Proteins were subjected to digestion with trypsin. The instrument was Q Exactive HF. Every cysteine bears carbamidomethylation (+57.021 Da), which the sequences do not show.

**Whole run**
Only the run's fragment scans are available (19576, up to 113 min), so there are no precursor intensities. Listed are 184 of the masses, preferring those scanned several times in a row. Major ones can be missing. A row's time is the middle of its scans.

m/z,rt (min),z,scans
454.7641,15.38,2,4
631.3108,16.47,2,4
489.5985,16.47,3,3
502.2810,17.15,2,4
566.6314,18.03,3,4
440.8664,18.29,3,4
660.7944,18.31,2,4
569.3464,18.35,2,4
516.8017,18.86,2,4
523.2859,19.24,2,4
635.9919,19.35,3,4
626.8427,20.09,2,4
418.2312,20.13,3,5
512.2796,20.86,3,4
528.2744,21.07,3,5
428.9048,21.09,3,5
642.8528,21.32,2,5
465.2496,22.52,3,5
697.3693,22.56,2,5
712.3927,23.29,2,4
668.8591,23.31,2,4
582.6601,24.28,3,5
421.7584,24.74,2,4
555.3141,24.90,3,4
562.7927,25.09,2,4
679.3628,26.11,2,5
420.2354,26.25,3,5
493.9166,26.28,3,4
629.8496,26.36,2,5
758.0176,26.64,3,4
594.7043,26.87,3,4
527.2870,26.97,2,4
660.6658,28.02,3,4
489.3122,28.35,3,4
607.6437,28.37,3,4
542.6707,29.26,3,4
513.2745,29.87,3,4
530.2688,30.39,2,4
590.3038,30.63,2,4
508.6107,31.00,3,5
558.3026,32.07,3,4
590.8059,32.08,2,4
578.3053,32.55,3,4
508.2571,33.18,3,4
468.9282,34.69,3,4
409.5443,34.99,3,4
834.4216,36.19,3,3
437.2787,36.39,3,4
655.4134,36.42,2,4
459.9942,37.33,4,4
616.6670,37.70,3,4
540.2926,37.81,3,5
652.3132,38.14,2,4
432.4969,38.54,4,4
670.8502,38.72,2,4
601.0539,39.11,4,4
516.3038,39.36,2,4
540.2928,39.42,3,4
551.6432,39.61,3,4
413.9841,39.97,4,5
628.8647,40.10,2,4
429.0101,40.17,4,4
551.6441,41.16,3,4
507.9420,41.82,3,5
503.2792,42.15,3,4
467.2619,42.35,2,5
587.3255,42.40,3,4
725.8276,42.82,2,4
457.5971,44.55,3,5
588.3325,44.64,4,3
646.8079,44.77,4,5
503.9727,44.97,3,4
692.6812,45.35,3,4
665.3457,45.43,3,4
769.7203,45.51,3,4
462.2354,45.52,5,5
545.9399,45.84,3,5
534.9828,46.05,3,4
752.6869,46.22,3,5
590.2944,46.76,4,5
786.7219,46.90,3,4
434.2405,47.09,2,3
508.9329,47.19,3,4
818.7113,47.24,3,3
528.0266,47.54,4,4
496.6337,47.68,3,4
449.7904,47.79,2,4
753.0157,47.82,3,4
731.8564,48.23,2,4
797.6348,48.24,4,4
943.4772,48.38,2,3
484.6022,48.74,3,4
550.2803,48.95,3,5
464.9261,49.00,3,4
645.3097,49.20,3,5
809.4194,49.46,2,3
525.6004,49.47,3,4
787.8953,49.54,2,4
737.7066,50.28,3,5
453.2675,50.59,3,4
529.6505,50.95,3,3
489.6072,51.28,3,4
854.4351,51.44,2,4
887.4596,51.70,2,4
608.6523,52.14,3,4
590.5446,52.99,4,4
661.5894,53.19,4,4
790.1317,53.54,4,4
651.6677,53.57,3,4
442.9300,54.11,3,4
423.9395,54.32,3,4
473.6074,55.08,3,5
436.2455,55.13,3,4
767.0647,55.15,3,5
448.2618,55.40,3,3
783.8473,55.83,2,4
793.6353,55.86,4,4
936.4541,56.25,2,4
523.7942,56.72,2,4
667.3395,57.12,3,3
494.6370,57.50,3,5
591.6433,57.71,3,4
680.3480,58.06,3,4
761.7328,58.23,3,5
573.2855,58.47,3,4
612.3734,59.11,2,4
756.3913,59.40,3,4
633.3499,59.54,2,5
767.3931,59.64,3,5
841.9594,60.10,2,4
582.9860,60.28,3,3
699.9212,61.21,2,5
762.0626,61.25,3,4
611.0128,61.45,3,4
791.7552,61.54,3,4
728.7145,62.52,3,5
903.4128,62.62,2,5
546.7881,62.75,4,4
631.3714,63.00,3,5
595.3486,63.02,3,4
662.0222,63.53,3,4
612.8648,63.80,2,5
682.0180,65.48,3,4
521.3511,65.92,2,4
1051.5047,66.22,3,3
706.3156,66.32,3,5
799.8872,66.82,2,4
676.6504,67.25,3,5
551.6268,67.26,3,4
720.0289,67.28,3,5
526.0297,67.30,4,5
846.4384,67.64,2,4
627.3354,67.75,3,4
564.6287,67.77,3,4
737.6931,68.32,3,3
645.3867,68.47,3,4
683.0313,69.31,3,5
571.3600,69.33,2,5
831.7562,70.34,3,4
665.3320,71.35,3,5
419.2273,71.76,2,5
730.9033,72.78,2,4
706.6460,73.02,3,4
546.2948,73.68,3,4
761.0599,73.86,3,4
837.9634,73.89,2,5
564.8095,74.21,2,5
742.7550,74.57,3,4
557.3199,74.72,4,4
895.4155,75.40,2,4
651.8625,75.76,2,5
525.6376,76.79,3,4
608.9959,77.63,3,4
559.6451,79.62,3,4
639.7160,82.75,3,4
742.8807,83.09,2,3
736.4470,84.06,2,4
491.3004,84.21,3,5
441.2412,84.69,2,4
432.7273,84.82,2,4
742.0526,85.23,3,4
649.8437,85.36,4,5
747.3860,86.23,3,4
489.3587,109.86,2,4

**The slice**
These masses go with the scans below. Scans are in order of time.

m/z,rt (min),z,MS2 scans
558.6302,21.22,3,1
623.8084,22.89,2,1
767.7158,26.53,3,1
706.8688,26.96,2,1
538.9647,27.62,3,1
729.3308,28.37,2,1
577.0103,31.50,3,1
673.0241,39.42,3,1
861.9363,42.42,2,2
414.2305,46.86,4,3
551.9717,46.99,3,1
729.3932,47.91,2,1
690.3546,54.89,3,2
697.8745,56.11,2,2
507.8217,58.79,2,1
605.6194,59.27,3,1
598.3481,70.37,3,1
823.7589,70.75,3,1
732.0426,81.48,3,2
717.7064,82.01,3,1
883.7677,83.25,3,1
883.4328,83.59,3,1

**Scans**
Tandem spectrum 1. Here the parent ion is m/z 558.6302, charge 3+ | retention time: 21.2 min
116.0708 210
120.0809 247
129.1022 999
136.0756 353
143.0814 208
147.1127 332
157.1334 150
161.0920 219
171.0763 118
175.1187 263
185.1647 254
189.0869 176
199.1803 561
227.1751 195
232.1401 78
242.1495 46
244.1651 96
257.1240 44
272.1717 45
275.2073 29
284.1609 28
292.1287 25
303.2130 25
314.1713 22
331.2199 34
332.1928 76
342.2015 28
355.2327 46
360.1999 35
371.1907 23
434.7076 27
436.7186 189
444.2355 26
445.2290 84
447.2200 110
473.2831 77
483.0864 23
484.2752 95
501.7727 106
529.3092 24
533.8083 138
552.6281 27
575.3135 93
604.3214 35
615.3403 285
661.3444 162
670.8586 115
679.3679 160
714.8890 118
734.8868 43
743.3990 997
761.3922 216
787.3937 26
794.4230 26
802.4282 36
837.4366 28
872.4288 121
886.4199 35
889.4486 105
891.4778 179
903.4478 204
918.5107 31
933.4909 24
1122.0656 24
Hits:
  STGAQYVILGHSERR	0.99
Fragment annotation:
y1 175.12
y2 331.22
y6²⁺ 371.19
y8²⁺ 484.28
y9²⁺ 533.81
y10²⁺ 615.34
y11²⁺ 679.37
y12²⁺ 714.89
y13²⁺ 743.40
b2 189.09
y7-NH3 837.44
y11-NH3²⁺ 670.86
y13-NH3²⁺ 734.89
b2-H2O 171.08
a2 161.09
precursor-H2O³⁺ 552.63
int(GAQ) 257.12
imm Y 136.08

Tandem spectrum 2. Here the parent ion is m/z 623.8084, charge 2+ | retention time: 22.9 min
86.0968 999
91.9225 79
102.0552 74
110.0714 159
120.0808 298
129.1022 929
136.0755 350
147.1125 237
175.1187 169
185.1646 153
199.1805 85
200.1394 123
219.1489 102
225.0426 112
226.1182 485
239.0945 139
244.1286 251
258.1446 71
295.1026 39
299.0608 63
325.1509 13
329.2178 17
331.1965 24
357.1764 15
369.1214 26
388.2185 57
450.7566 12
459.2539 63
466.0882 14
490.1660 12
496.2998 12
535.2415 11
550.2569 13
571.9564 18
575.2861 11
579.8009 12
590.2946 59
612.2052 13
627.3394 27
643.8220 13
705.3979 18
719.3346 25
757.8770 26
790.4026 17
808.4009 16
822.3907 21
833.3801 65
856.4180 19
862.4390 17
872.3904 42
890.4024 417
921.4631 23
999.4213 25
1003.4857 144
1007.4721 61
Hits:
  GSVIGNEMAGSPK	0.99
Fragment annotation:
y1 147.11
y3 331.20
y4 388.22
y5 459.25
y6 590.29
y7 719.33
y8 833.38
y9 890.40
y10 1003.49
b3 244.13
y1-H2O 129.10
y9-H2O 872.39
b3-H2O 226.12
imm L/I 86.10
imm E 102.06

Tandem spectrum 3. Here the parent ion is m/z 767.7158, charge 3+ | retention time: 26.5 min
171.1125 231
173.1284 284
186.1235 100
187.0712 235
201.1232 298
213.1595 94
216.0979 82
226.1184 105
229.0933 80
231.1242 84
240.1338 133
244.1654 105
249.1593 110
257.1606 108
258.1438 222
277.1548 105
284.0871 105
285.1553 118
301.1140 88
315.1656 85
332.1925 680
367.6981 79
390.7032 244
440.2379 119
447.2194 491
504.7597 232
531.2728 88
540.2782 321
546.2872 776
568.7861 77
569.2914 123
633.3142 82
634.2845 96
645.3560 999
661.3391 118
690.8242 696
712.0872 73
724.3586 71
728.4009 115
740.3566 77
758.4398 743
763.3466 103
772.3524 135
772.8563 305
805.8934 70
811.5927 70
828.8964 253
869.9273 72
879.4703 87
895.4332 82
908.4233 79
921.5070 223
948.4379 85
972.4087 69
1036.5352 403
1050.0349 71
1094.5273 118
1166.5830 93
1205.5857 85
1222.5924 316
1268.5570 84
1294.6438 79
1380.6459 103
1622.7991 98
Hits:
  IGENKHTVEAGEDYIVVDGQK	0.99
Fragment annotation:
y3 332.19
y4 447.22
y5 546.29
y6 645.36
y7 758.44
y8 921.51
y9 1036.54
y11 1222.59
y15 1622.80
y20²⁺ 1094.53
b2 171.11
b7²⁺ 390.70
b8 879.47
b8²⁺ 440.24
b9²⁺ 504.76
b10²⁺ 540.28
b11²⁺ 568.79
b12²⁺ 633.31
b13 1380.65
b13²⁺ 690.82
b14²⁺ 772.35
b15²⁺ 828.90
y2-H2O 257.16
y2-NH3 258.14
y3-NH3 315.17
b6-H2O 661.34
b10-H2O²⁺ 531.27
b14-H2O²⁺ 763.35
int(TV-CO) 173.13
int(GE) 187.07
int(TV) 201.12
int(IV) 213.16
int(YI-CO) 249.16
int(YI) 277.15
int(GEN) 301.11

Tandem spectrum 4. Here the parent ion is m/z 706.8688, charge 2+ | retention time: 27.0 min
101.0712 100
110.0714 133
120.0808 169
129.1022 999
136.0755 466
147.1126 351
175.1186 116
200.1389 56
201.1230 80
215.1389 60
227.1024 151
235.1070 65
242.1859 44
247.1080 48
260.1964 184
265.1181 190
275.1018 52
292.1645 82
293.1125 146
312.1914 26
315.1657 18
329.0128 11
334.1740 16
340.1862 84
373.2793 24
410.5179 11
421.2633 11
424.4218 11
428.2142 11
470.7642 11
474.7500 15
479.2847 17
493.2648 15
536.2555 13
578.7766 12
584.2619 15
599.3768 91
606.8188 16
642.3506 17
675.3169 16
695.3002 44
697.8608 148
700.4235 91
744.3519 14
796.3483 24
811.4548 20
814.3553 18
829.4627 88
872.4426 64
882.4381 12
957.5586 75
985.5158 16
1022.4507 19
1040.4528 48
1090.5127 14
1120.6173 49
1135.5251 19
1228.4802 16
Hits:
  EYYKETPEILK	0.99
Fragment annotation:
y1 147.11
y2 260.20
y3 373.28
y5 599.38
y6 700.42
y7 829.46
y8 957.56
y8²⁺ 479.28
y9 1120.62
y10²⁺ 642.35
b2 293.11
b4 584.26
b6 814.36
b8 1040.45
y1-H2O 129.10
y2-H2O 242.19
y7-H2O 811.45
y8-NH3²⁺ 470.76
b2-H2O 275.10
b5-H2O 695.30
b6-H2O 796.35
b8-H2O 1022.45
b9-H2O 1135.53
a2 265.12
precursor-H2O²⁺ 697.86
int(PE) 227.10
int(YK) 292.16
int(PEI) 340.19
imm Y 136.08

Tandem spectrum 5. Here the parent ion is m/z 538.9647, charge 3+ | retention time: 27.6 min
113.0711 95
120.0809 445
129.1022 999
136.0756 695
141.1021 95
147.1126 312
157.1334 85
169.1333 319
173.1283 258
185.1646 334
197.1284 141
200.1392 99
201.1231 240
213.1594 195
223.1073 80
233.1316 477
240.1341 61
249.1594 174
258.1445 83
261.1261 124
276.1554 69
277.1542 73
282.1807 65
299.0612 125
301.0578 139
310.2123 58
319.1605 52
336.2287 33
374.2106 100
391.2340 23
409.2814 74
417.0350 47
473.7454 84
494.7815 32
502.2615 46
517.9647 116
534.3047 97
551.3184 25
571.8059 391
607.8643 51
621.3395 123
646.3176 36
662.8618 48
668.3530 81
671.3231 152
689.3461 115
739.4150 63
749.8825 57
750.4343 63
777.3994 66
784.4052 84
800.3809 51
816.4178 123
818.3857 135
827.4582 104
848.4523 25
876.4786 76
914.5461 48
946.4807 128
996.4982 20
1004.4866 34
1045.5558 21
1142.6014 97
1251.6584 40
Hits:
  M[Oxidation]IIVPVKEGENIEK	0.99
Fragment annotation:
y1 147.11
y2 276.16
y6 689.35
y7 818.39
y8 946.48
y8²⁺ 473.75
y9 1045.56
y10 1142.60
y10²⁺ 571.81
y11²⁺ 621.34
b2 261.13
b3 374.21
y1-H2O 129.10
y2-H2O 258.14
y7-H2O 800.38
b2-CH4SO 197.13
b3-CH4SO 310.21
b4-CH4SO 409.28
a2 233.13

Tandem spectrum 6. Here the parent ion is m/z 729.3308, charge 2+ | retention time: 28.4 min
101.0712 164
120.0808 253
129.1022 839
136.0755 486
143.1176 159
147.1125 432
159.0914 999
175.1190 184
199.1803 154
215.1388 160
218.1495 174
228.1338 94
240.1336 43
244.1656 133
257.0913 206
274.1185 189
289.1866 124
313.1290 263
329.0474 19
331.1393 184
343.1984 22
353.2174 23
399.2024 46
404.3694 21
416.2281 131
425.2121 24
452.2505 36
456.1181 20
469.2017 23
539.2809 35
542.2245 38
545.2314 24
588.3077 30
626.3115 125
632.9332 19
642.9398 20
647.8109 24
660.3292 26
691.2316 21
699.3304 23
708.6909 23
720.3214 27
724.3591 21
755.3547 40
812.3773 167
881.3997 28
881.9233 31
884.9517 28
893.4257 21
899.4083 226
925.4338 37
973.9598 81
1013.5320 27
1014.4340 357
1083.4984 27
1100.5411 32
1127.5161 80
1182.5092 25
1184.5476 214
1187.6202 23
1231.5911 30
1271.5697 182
Hits:
  WSGIDSGESSYAAK	0.99
Fragment annotation:
y1 147.11
y2 218.15
y3 289.19
y4 452.25
y5 539.28
y6 626.31
y7 755.35
y8 812.38
y9 899.41
y10 1014.43
y11 1127.52
y12 1184.55
y13 1271.57
b2 274.12
b3 331.14
y1-H2O 129.10
y9-H2O 881.40
b3-H2O 313.13
precursor-H2O²⁺ 720.32
imm Y 136.08
imm W 159.09

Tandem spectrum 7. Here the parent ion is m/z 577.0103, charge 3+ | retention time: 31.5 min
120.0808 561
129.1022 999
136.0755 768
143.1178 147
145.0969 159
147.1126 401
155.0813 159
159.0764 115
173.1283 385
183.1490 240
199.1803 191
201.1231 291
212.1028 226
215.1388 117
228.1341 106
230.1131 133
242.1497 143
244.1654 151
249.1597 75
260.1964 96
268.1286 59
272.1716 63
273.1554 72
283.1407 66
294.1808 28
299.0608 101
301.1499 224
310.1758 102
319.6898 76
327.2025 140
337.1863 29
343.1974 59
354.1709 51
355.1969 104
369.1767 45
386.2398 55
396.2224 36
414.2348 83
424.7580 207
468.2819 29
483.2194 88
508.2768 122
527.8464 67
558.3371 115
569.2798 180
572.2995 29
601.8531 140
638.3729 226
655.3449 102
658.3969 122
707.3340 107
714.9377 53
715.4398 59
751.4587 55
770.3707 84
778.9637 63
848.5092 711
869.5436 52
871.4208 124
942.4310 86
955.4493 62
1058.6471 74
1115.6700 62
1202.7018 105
Hits:
  ATGAIISGPIPLPTHKR	0.99
Fragment annotation:
y5 638.37
y5²⁺ 319.69
y6 751.46
y7 848.51
y7²⁺ 424.76
y9 1058.65
y10 1115.67
y10²⁺ 558.34
y11 1202.70
y11²⁺ 601.85
y12²⁺ 658.40
y13²⁺ 714.94
y15²⁺ 778.96
b3 230.11
b4 301.15
b5 414.23
b2-H2O 155.08
b3-H2O 212.10
b4-H2O 283.14
b5-H2O 396.22
a2 145.10
a4 273.16
a5 386.24
int(GAI) 242.15
int(TGAI) 343.20
int(ISGP) 355.20
y13²⁺+i 715.44

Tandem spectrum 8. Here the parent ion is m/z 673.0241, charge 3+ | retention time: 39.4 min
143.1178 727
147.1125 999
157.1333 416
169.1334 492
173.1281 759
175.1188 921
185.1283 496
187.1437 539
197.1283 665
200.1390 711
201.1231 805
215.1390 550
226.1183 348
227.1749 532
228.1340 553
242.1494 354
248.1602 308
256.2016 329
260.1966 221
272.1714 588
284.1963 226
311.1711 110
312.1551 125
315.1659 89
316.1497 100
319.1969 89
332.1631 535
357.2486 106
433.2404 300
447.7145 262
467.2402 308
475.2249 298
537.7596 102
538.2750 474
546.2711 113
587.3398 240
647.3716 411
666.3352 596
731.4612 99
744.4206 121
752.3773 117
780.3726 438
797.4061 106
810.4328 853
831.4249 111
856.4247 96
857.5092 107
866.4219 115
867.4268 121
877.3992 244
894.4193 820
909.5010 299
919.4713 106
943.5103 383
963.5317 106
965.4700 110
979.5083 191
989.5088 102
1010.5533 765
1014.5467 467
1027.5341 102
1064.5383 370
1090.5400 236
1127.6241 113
Hits:
  RYFAQNNITVYTINATK	0.99
Fragment annotation:
y1 147.11
y2 248.16
y3 319.20
y4 433.24
y6 647.37
y7 810.43
y8 909.50
y9 1010.55
b3 467.24
b4 538.28
b5 666.34
b6 780.37
b7 894.42
b7²⁺ 447.71
b7-NH3 877.40
b9-H2O 1090.54
b9-NH3²⁺ 546.27
a6 752.38
a7 866.42
a7+i 867.43

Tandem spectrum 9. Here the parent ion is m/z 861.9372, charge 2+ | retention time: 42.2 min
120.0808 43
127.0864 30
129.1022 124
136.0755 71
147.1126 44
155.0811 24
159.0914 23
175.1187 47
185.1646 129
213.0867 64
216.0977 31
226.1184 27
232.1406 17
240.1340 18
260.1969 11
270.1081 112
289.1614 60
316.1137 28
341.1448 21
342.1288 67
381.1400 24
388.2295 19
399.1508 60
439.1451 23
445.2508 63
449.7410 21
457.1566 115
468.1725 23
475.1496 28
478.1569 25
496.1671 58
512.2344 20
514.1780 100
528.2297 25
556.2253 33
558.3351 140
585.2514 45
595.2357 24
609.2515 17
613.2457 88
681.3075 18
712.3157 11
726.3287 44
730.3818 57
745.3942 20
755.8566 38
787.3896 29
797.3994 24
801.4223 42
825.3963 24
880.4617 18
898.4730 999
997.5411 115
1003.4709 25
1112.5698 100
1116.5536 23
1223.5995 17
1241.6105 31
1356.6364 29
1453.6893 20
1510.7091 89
Hits:
  VIGPDEDVPAGDIGVGGR	0.99
Fragment annotation:
y1 175.12
y2 232.14
y3 289.16
y4 388.23
y5 445.25
y6 558.34
y8 730.38
y9 801.42
y10 898.47
y10²⁺ 449.74
y11 997.54
y12 1112.57
y13 1241.61
y14 1356.64
y15 1453.69
y16 1510.71
y16²⁺ 755.86
b7 726.33
b8 825.40
y10-H2O 880.46
y13-H2O 1223.60
a2 185.16
a8 797.40
int(GP-CO) 127.09
int(GP) 155.08
int(PD) 213.09
int(PAG) 226.12
int(GPD) 270.11
int(PAGD) 341.14
int(PDE) 342.13
int(GPDE) 399.15
int(PDED) 457.16
int(PDEDV) 556.23

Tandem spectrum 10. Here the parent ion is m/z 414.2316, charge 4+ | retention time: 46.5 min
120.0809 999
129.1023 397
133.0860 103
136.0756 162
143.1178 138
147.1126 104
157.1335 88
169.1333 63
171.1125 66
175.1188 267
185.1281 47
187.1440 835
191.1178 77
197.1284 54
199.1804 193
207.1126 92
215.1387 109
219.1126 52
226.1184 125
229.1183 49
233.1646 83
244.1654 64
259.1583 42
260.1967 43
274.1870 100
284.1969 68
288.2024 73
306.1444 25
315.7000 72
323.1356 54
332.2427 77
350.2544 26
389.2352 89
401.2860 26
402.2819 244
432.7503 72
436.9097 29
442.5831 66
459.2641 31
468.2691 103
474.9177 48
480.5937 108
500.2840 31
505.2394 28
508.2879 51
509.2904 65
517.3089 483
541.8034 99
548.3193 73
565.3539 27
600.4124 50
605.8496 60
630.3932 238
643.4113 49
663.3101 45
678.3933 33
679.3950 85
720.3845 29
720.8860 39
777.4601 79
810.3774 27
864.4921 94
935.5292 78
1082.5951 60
Hits:
  TLNDKFASFIDKVR	0.99
Fragment annotation:
y1 175.12
y2 274.19
y3 402.28
y4 517.31
y4²⁺ 259.16
y5 630.39
y5²⁺ 315.70
y6 777.46
y6²⁺ 389.24
y7 864.49
y7²⁺ 432.75
y8 935.53
y8²⁺ 468.27
y9 1082.60
y9²⁺ 541.80
y10²⁺ 605.85
y11³⁺ 442.58
y12²⁺ 720.38
y12³⁺ 480.59
b2 215.14
y4-NH3 500.28
y8-H2O²⁺ 459.26
b2-H2O 197.13
a2 187.14
int(FA-CO) 191.12
int(FA) 219.11
int(ID) 229.12
int(FAS) 306.14
int(NDKF) 505.24
imm F 120.08
y12²⁺+i 720.89

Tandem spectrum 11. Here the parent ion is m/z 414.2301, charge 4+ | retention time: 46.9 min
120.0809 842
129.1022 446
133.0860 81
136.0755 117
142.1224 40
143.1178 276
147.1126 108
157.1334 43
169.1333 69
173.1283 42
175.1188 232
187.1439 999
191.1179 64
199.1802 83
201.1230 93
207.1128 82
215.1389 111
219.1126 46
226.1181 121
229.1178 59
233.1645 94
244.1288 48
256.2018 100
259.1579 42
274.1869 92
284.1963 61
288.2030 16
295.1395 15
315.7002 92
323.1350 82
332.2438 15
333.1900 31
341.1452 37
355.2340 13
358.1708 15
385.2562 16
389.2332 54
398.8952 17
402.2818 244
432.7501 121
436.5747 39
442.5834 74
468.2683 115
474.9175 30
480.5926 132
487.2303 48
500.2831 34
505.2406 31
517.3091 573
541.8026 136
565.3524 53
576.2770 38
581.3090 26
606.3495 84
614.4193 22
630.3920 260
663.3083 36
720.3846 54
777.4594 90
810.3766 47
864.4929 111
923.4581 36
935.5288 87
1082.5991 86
Same precursor as scan 10 and at about the same time. Shared peaks include scan 10's y7, y7²⁺, y8, y8²⁺, y9, y9²⁺, y12²⁺ and y12³⁺.
Hits:
  TLNDKFASFIDKVR	0.99
Fragment annotation:
y1 175.12
y2 274.19
y3 402.28
y4 517.31
y4²⁺ 259.16
y5 630.39
y5²⁺ 315.70
y6 777.46
y6²⁺ 389.23
y7 864.49
y7²⁺ 432.75
y8 935.53
y8²⁺ 468.27
y9 1082.60
y9²⁺ 541.80
y12²⁺ 720.38
y12³⁺ 480.59
b2 215.14
y3-NH3 385.26
y4-NH3 500.28
a2 187.14
int(FA-CO) 191.12
int(ID-CO) 201.12
int(FA) 219.11
int(ID) 229.12
int(DK) 244.13
int(NDK) 358.17
int(NDKF) 505.24
imm F 120.08

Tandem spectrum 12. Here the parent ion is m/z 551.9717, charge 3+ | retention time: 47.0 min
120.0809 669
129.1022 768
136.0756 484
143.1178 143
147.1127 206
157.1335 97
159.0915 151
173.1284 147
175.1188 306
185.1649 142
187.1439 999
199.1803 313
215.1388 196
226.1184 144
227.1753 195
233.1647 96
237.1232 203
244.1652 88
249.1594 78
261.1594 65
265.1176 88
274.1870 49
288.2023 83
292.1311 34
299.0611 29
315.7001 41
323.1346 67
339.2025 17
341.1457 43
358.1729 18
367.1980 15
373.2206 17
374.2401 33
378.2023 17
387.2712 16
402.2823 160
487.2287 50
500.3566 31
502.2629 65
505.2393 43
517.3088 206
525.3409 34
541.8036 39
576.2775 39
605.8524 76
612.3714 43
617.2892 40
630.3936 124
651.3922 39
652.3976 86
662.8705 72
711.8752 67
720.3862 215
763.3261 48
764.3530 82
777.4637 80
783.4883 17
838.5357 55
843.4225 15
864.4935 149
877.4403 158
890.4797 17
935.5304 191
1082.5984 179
The same neutral mass as scan 11, at another charge and at about the same time. Recurring here: that scan's y5, y5²⁺, y6, y7, y8, y9, y9²⁺ and y12²⁺.
Hits:
  TLNDKFASFIDKVR	0.99
Fragment annotation:
y1 175.12
y2 274.19
y3 402.28
y4 517.31
y5 630.39
y5²⁺ 315.70
y6 777.46
y7 864.49
y8 935.53
y9 1082.60
y9²⁺ 541.80
y10²⁺ 605.85
y12²⁺ 720.39
b2 215.14
b8 877.44
y12-NH3²⁺ 711.88
a2 187.14
int(FI-CO) 233.16
int(FI) 261.16
int(NDK) 358.17
int(NDKF) 505.24
imm F 120.08

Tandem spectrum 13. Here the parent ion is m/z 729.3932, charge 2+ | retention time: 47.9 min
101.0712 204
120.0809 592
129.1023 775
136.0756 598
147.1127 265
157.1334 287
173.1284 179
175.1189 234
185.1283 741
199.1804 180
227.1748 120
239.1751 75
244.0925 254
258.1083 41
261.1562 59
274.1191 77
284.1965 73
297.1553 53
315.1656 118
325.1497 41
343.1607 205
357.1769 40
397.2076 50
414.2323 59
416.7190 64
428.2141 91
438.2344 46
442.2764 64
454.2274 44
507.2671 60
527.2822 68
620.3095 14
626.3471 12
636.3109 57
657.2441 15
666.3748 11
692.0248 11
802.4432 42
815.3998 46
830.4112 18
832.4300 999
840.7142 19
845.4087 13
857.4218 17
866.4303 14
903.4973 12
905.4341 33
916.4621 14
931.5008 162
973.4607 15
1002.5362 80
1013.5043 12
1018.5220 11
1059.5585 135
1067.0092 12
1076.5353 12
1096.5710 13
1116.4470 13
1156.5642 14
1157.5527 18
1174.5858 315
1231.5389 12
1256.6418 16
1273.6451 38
Hits:
  LAVN[Deamidated]GAVPVEQFGR	0.99
Fragment annotation:
y1 175.12
y4 507.27
y5 636.31
y7 832.43
y7²⁺ 416.72
y8 931.50
y9 1002.54
y10 1059.56
y11 1174.59
y12 1273.65
b2 185.13
b3 284.20
b6 527.28
b7 626.35
y7-NH3 815.40
y11-H2O 1156.56
y11-NH3 1157.55
b5-H2O 438.23
a2 157.13
int(N[Deamidated]GA) 244.09
int(EQ) 258.11
int(AVN[Deamidated]G) 343.16
int(VEQ) 357.18
int(PVEQ) 454.23
imm Q 101.07
imm F 120.08

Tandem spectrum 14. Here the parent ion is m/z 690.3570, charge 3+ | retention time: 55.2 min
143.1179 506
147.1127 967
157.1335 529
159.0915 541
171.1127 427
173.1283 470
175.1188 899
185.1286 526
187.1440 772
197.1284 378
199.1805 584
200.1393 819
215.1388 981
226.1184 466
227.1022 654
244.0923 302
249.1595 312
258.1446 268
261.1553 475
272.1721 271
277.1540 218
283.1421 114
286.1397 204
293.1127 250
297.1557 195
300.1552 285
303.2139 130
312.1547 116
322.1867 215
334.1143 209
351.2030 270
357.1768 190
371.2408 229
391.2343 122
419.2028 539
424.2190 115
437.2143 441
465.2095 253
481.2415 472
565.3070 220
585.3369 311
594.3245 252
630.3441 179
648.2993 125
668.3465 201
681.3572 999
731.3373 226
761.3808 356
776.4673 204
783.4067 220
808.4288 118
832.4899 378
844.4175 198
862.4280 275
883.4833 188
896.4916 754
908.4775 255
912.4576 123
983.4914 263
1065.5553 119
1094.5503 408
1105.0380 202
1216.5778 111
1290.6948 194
Hits:
  AKDFDAITIGENISIGYNK	0.99
Fragment annotation:
y1 147.11
y2 261.16
y3 424.22
y4 481.24
y5 594.32
y6 681.36
y8 908.48
y10 1094.55
b2 200.14
b6 648.30
b7 761.38
b8 862.43
b3-H2O 297.16
b8-H2O 844.42
int(SIG) 258.14
int(DAI) 300.16
int(ENI) 357.18

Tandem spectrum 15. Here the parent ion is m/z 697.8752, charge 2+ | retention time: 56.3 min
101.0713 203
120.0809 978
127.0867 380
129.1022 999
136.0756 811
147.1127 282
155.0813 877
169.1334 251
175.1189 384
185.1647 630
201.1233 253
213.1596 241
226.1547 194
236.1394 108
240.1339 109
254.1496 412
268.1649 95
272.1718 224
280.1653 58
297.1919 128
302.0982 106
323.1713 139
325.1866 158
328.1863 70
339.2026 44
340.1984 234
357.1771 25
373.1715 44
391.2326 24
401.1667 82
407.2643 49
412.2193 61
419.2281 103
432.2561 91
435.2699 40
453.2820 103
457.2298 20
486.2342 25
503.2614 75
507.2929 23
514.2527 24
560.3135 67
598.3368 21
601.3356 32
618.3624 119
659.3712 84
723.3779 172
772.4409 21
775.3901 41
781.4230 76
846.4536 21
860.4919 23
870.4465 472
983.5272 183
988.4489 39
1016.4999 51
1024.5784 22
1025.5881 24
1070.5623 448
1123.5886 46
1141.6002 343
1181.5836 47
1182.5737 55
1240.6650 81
Hits:
  LVDEGVYPNKLF as its M+1 isotope	0.80
Fragment annotation:
y3 407.26
y5 618.36
y6 781.42
y10 1181.58
b2 213.16
b3 328.19
b4 457.23
b5 514.25
y5-NH3 601.34
a2 185.16
int(DEG) 302.10
int(PNK) 340.20
int(VDEG) 401.17
int(PNKL) 453.28
int(YPNK) 503.26
imm F 120.08
imm Y 136.08

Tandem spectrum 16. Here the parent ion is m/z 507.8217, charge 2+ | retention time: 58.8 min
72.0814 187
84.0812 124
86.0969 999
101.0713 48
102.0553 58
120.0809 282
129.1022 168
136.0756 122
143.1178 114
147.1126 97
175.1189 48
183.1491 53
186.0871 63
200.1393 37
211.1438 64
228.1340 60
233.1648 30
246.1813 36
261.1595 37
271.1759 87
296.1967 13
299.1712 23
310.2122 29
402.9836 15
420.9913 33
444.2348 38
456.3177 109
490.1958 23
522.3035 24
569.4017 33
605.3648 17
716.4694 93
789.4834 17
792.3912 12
Hits:
  AGGIFLPLVK	0.90
Fragment annotation:
y1 147.11
y2 246.18
y4 456.32
y5 569.40
y6 716.47
b3 186.09
b4 299.17
y1-H2O 129.10
a2 101.07
a4 271.18
int(LP-CO) 183.15
int(LP) 211.14
int(GGI) 228.13
int(IF-CO) 233.16
int(IF) 261.16
int(PLV) 310.21
imm V 72.08
imm K-NH3 84.08
imm L/I 86.10
imm F 120.08

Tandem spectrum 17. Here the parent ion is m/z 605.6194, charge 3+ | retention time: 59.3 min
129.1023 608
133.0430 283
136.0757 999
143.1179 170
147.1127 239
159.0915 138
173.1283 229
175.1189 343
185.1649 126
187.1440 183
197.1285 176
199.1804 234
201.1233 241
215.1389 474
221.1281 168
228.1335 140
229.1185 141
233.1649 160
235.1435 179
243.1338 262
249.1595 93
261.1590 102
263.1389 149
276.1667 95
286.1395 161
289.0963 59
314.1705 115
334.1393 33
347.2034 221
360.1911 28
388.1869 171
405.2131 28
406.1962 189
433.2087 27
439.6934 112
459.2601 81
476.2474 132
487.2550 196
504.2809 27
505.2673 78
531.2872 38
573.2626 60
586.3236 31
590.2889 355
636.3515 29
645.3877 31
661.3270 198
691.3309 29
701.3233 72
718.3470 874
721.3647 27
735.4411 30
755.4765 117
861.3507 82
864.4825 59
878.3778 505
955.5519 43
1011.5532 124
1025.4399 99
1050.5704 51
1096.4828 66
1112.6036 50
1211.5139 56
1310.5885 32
Hits:
  ELYVVDAFCGANEATR	0.99
Fragment annotation:
y1 175.12
y2 276.17
y3 347.20
y4 476.25
y5 590.29
y6 661.33
y7 718.35
y8 878.38
y8²⁺ 439.69
y9 1025.44
y10 1096.48
y11 1211.51
y12 1310.59
b2 243.13
b3 406.20
b4 505.27
y5-NH3 573.26
y7-NH3 701.32
y8-NH3 861.35
b3-H2O 388.19
b4-H2O 487.26
b5-H2O 586.32
a2 215.14
int(YV-CO) 235.14
int(YV) 263.14
int(VDA) 286.14
int(CGA) 289.10
int(VVD) 314.17
int(DAF) 334.14
int(VDAF) 433.21
imm C(cam) 133.04
imm Y 136.08

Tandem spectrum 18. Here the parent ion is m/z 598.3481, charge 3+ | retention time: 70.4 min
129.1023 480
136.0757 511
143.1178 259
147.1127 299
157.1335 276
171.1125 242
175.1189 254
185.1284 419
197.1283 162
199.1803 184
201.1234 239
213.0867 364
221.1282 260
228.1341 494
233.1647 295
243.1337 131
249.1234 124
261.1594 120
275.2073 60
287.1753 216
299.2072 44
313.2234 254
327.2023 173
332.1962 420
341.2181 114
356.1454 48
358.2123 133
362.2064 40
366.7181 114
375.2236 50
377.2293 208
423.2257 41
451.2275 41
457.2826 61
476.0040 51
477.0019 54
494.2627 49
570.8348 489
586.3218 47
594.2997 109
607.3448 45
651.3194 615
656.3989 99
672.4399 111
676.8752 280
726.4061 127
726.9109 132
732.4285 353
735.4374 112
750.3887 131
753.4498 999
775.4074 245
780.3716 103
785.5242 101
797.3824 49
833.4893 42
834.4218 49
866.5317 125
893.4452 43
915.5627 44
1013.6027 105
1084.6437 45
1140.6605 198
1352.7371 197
Hits: no confident match

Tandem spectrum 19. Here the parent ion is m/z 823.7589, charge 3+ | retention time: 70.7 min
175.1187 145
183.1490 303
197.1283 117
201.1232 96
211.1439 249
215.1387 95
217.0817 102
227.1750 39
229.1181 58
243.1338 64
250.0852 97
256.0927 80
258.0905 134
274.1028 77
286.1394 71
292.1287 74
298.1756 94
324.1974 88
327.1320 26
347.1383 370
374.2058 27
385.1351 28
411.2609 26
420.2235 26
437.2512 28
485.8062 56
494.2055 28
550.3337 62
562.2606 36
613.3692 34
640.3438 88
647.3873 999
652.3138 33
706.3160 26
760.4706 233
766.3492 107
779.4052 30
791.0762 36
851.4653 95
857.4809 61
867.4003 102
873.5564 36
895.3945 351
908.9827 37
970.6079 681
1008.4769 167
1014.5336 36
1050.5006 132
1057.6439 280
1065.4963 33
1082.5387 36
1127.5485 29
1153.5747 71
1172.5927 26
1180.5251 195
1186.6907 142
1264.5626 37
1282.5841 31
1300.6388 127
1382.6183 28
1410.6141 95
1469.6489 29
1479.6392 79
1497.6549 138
Hits:
  FREEGFEIGDTESPIIPLYVR as its M+2 isotope	0.99
Fragment annotation:
y1 175.12
y3 437.25
y4 550.33
y5 647.39
y5²⁺ 324.20
y6 760.47
y7 873.56
y8 970.61
y8²⁺ 485.81
y9 1057.64
y10 1186.69
y19²⁺ 1082.54
b4 562.26
b6 766.35
b7 895.39
b8 1008.48
b9 1065.50
b10 1180.53
b12 1410.61
b13 1497.65
y3-NH3 420.22
b13-H2O 1479.64
a7 867.40
a12 1382.62
a13 1469.65
int(PI-CO) 183.15
int(PI) 211.14
int(EI-CO) 215.14
int(DT) 217.08
int(II) 227.18
int(EI) 243.13
int(GDT-H2O) 256.09
int(GDT) 274.10
int(IGD) 286.14
int(SPI) 298.18
int(PLY) 374.21
int(SPII) 411.26

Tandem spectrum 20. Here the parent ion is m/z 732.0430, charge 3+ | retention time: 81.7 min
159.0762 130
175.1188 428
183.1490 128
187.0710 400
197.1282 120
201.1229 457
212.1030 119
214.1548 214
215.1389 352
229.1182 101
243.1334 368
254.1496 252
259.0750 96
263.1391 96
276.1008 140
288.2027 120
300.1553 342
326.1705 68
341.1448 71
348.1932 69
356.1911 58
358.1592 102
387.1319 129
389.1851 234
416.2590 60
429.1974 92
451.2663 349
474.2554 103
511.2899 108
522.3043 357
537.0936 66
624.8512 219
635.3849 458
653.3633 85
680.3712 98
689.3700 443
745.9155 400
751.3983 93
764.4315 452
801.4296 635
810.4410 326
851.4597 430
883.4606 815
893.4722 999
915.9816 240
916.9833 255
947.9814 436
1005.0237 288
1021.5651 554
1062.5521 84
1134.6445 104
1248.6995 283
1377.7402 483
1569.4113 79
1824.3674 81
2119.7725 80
Hits:
  ADLEM[Oxidation]QIENLKEELAYLR	0.99
Fragment annotation:
y1 175.12
y2 288.20
y3 451.27
y4 522.30
y5 635.38
y6 764.43
y7 893.47
y8 1021.57
y8²⁺ 511.29
y9 1134.64
y10 1248.70
y10²⁺ 624.85
y11 1377.74
y11²⁺ 689.37
y12²⁺ 745.92
y14²⁺ 883.46
y15²⁺ 947.98
b2 187.07
b3 300.16
b4 429.20
y11-H2O²⁺ 680.37
y13-NH3²⁺ 801.43
y14-CH4SO²⁺ 851.46
y15-CH4SO²⁺ 915.98
a2 159.08
int(DL-CO) 201.12
int(LE-CO) 215.14
int(DL) 229.12
int(LE) 243.13
int(M[Oxidation]Q) 276.10
int(LAY) 348.19
int(DLE) 358.16
int(M[Oxidation]QI) 389.19

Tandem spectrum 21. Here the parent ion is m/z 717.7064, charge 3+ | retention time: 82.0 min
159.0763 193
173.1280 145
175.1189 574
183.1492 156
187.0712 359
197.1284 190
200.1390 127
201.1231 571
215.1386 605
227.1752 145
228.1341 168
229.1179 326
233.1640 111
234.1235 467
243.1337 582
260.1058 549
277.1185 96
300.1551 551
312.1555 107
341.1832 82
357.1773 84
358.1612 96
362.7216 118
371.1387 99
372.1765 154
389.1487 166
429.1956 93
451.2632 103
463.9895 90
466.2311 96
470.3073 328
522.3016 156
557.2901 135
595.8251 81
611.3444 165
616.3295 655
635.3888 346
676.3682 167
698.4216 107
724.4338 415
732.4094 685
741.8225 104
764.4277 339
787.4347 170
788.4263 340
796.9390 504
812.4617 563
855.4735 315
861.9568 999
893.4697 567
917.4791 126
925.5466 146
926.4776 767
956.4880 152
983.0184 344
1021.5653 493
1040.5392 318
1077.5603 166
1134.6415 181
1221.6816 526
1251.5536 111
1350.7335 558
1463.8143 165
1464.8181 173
Hits:
  ADLEMQIESLKEELAYLR	0.99
Fragment annotation:
y1 175.12
y3 451.26
y4 522.30
y5 635.39
y6 764.43
y7 893.47
y8 1021.57
y9 1134.64
y10 1221.68
y10²⁺ 611.34
y11 1350.73
y12 1463.81
y12²⁺ 732.41
y14²⁺ 861.96
y15²⁺ 926.48
y16²⁺ 983.02
y17²⁺ 1040.54
b2 187.07
b3 300.16
b4 429.20
y13-H2O²⁺ 787.43
y15-H2O²⁺ 917.48
a2 159.08
int(SL-CO) 173.13
int(SL) 201.12
int(LE-CO) 215.14
int(DL) 229.12
int(LE) 243.13
int(MQ) 260.11
int(DLE) 358.16
int(EMQ-H2O) 371.14
int(EEL) 372.18
int(EMQ) 389.15
y12+i 1464.82

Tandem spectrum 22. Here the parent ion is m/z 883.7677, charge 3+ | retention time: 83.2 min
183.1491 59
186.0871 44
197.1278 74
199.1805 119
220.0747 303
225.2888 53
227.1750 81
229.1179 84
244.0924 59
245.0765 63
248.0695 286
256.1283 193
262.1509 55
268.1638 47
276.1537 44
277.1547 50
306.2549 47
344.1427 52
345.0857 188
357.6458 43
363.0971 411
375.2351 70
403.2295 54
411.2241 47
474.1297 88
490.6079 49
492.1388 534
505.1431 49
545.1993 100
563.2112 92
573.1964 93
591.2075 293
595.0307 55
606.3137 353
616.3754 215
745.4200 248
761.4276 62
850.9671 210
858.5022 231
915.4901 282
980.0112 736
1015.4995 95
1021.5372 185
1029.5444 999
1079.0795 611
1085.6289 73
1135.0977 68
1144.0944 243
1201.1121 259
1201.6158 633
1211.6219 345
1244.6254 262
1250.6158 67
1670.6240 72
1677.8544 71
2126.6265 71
Hits:
  CSDEVVEETRQTENLLEQLISR as its M+1 isotope	0.99
Fragment annotation:
y2 262.15
y3 375.24
y5 616.38
y6 745.42
y7 858.50
y9 1085.63
y14²⁺ 850.97
y15²⁺ 915.49
y16²⁺ 980.01
y17²⁺ 1029.54
y18²⁺ 1079.08
y20²⁺ 1201.11
y21²⁺ 1244.63
b2 248.07
b3 363.10
b4 492.14
b5 591.21
b3-H2O 345.09
b4-H2O 474.13
b5-H2O 573.20
a2 220.07
a5 563.21
int(LL-CO) 199.18
int(LL) 227.18
int(EV) 229.12
int(EN) 244.09
int(DE) 245.08
int(DEV) 344.14
y20²⁺+i 1201.62

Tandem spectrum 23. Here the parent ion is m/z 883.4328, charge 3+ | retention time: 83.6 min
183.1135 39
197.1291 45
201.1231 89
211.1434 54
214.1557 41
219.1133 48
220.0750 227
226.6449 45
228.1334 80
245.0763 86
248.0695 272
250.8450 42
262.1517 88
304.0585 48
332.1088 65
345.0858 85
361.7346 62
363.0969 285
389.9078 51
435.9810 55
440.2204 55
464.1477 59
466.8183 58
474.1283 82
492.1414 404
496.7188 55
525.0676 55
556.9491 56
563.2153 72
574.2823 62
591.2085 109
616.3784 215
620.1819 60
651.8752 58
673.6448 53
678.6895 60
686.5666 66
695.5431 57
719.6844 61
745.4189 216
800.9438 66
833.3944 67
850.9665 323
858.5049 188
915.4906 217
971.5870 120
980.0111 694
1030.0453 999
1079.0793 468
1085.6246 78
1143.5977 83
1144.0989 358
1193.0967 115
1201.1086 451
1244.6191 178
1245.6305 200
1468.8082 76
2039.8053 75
Hits:
  CSDEVVEETRQTENLLEQLISR	0.99
Fragment annotation:
y2 262.15
y5 616.38
y6 745.42
y7 858.50
y8 971.59
y9 1085.62
y14²⁺ 850.97
y15²⁺ 915.49
y16²⁺ 980.01
y18²⁺ 1079.08
y19²⁺ 1143.60
y20²⁺ 1201.11
y21²⁺ 1244.62
b2 248.07
b3 363.10
b4 492.14
b5 591.21
b3-H2O 345.09
b4-H2O 474.13
a2 220.08
a4 464.15
a5 563.22
int(IS-H2O) 183.11
int(IS) 201.12
int(NL) 228.13
int(DE) 245.08
int(SDE) 332.11

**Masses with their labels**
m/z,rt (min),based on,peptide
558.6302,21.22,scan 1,STGAQYVILGHSERR
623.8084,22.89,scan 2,GSVIGNEMAGSPK
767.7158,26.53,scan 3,IGENKHTVEAGEDYIVVDGQK
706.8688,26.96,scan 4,EYYKETPEILK
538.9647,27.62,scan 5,M[Oxidation]IIVPVKEGENIEK
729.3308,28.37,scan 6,WSGIDSGESSYAAK
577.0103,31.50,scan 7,ATGAIISGPIPLPTHKR
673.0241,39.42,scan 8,RYFAQNNITVYTINATK
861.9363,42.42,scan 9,VIGPDEDVPAGDIGVGGR
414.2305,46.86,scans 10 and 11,TLNDKFASFIDKVR
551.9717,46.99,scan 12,TLNDKFASFIDKVR
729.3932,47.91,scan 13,LAVN[Deamidated]GAVPVEQFGR
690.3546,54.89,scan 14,AKDFDAITIGENISIGYNK
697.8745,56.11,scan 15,LVDEGVYPNKLF as its M+1 isotope (uncertain)
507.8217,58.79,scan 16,AGGIFLPLVK
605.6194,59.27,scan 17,ELYVVDAFCGANEATR
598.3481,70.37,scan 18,unassigned
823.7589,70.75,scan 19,FREEGFEIGDTESPIIPLYVR as its M+2 isotope
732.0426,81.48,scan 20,ADLEM[Oxidation]QIENLKEELAYLR
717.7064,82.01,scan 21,ADLEMQIESLKEELAYLR
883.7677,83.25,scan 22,CSDEVVEETRQTENLLEQLISR as its M+1 isotope
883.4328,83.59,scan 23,CSDEVVEETRQTENLLEQLISR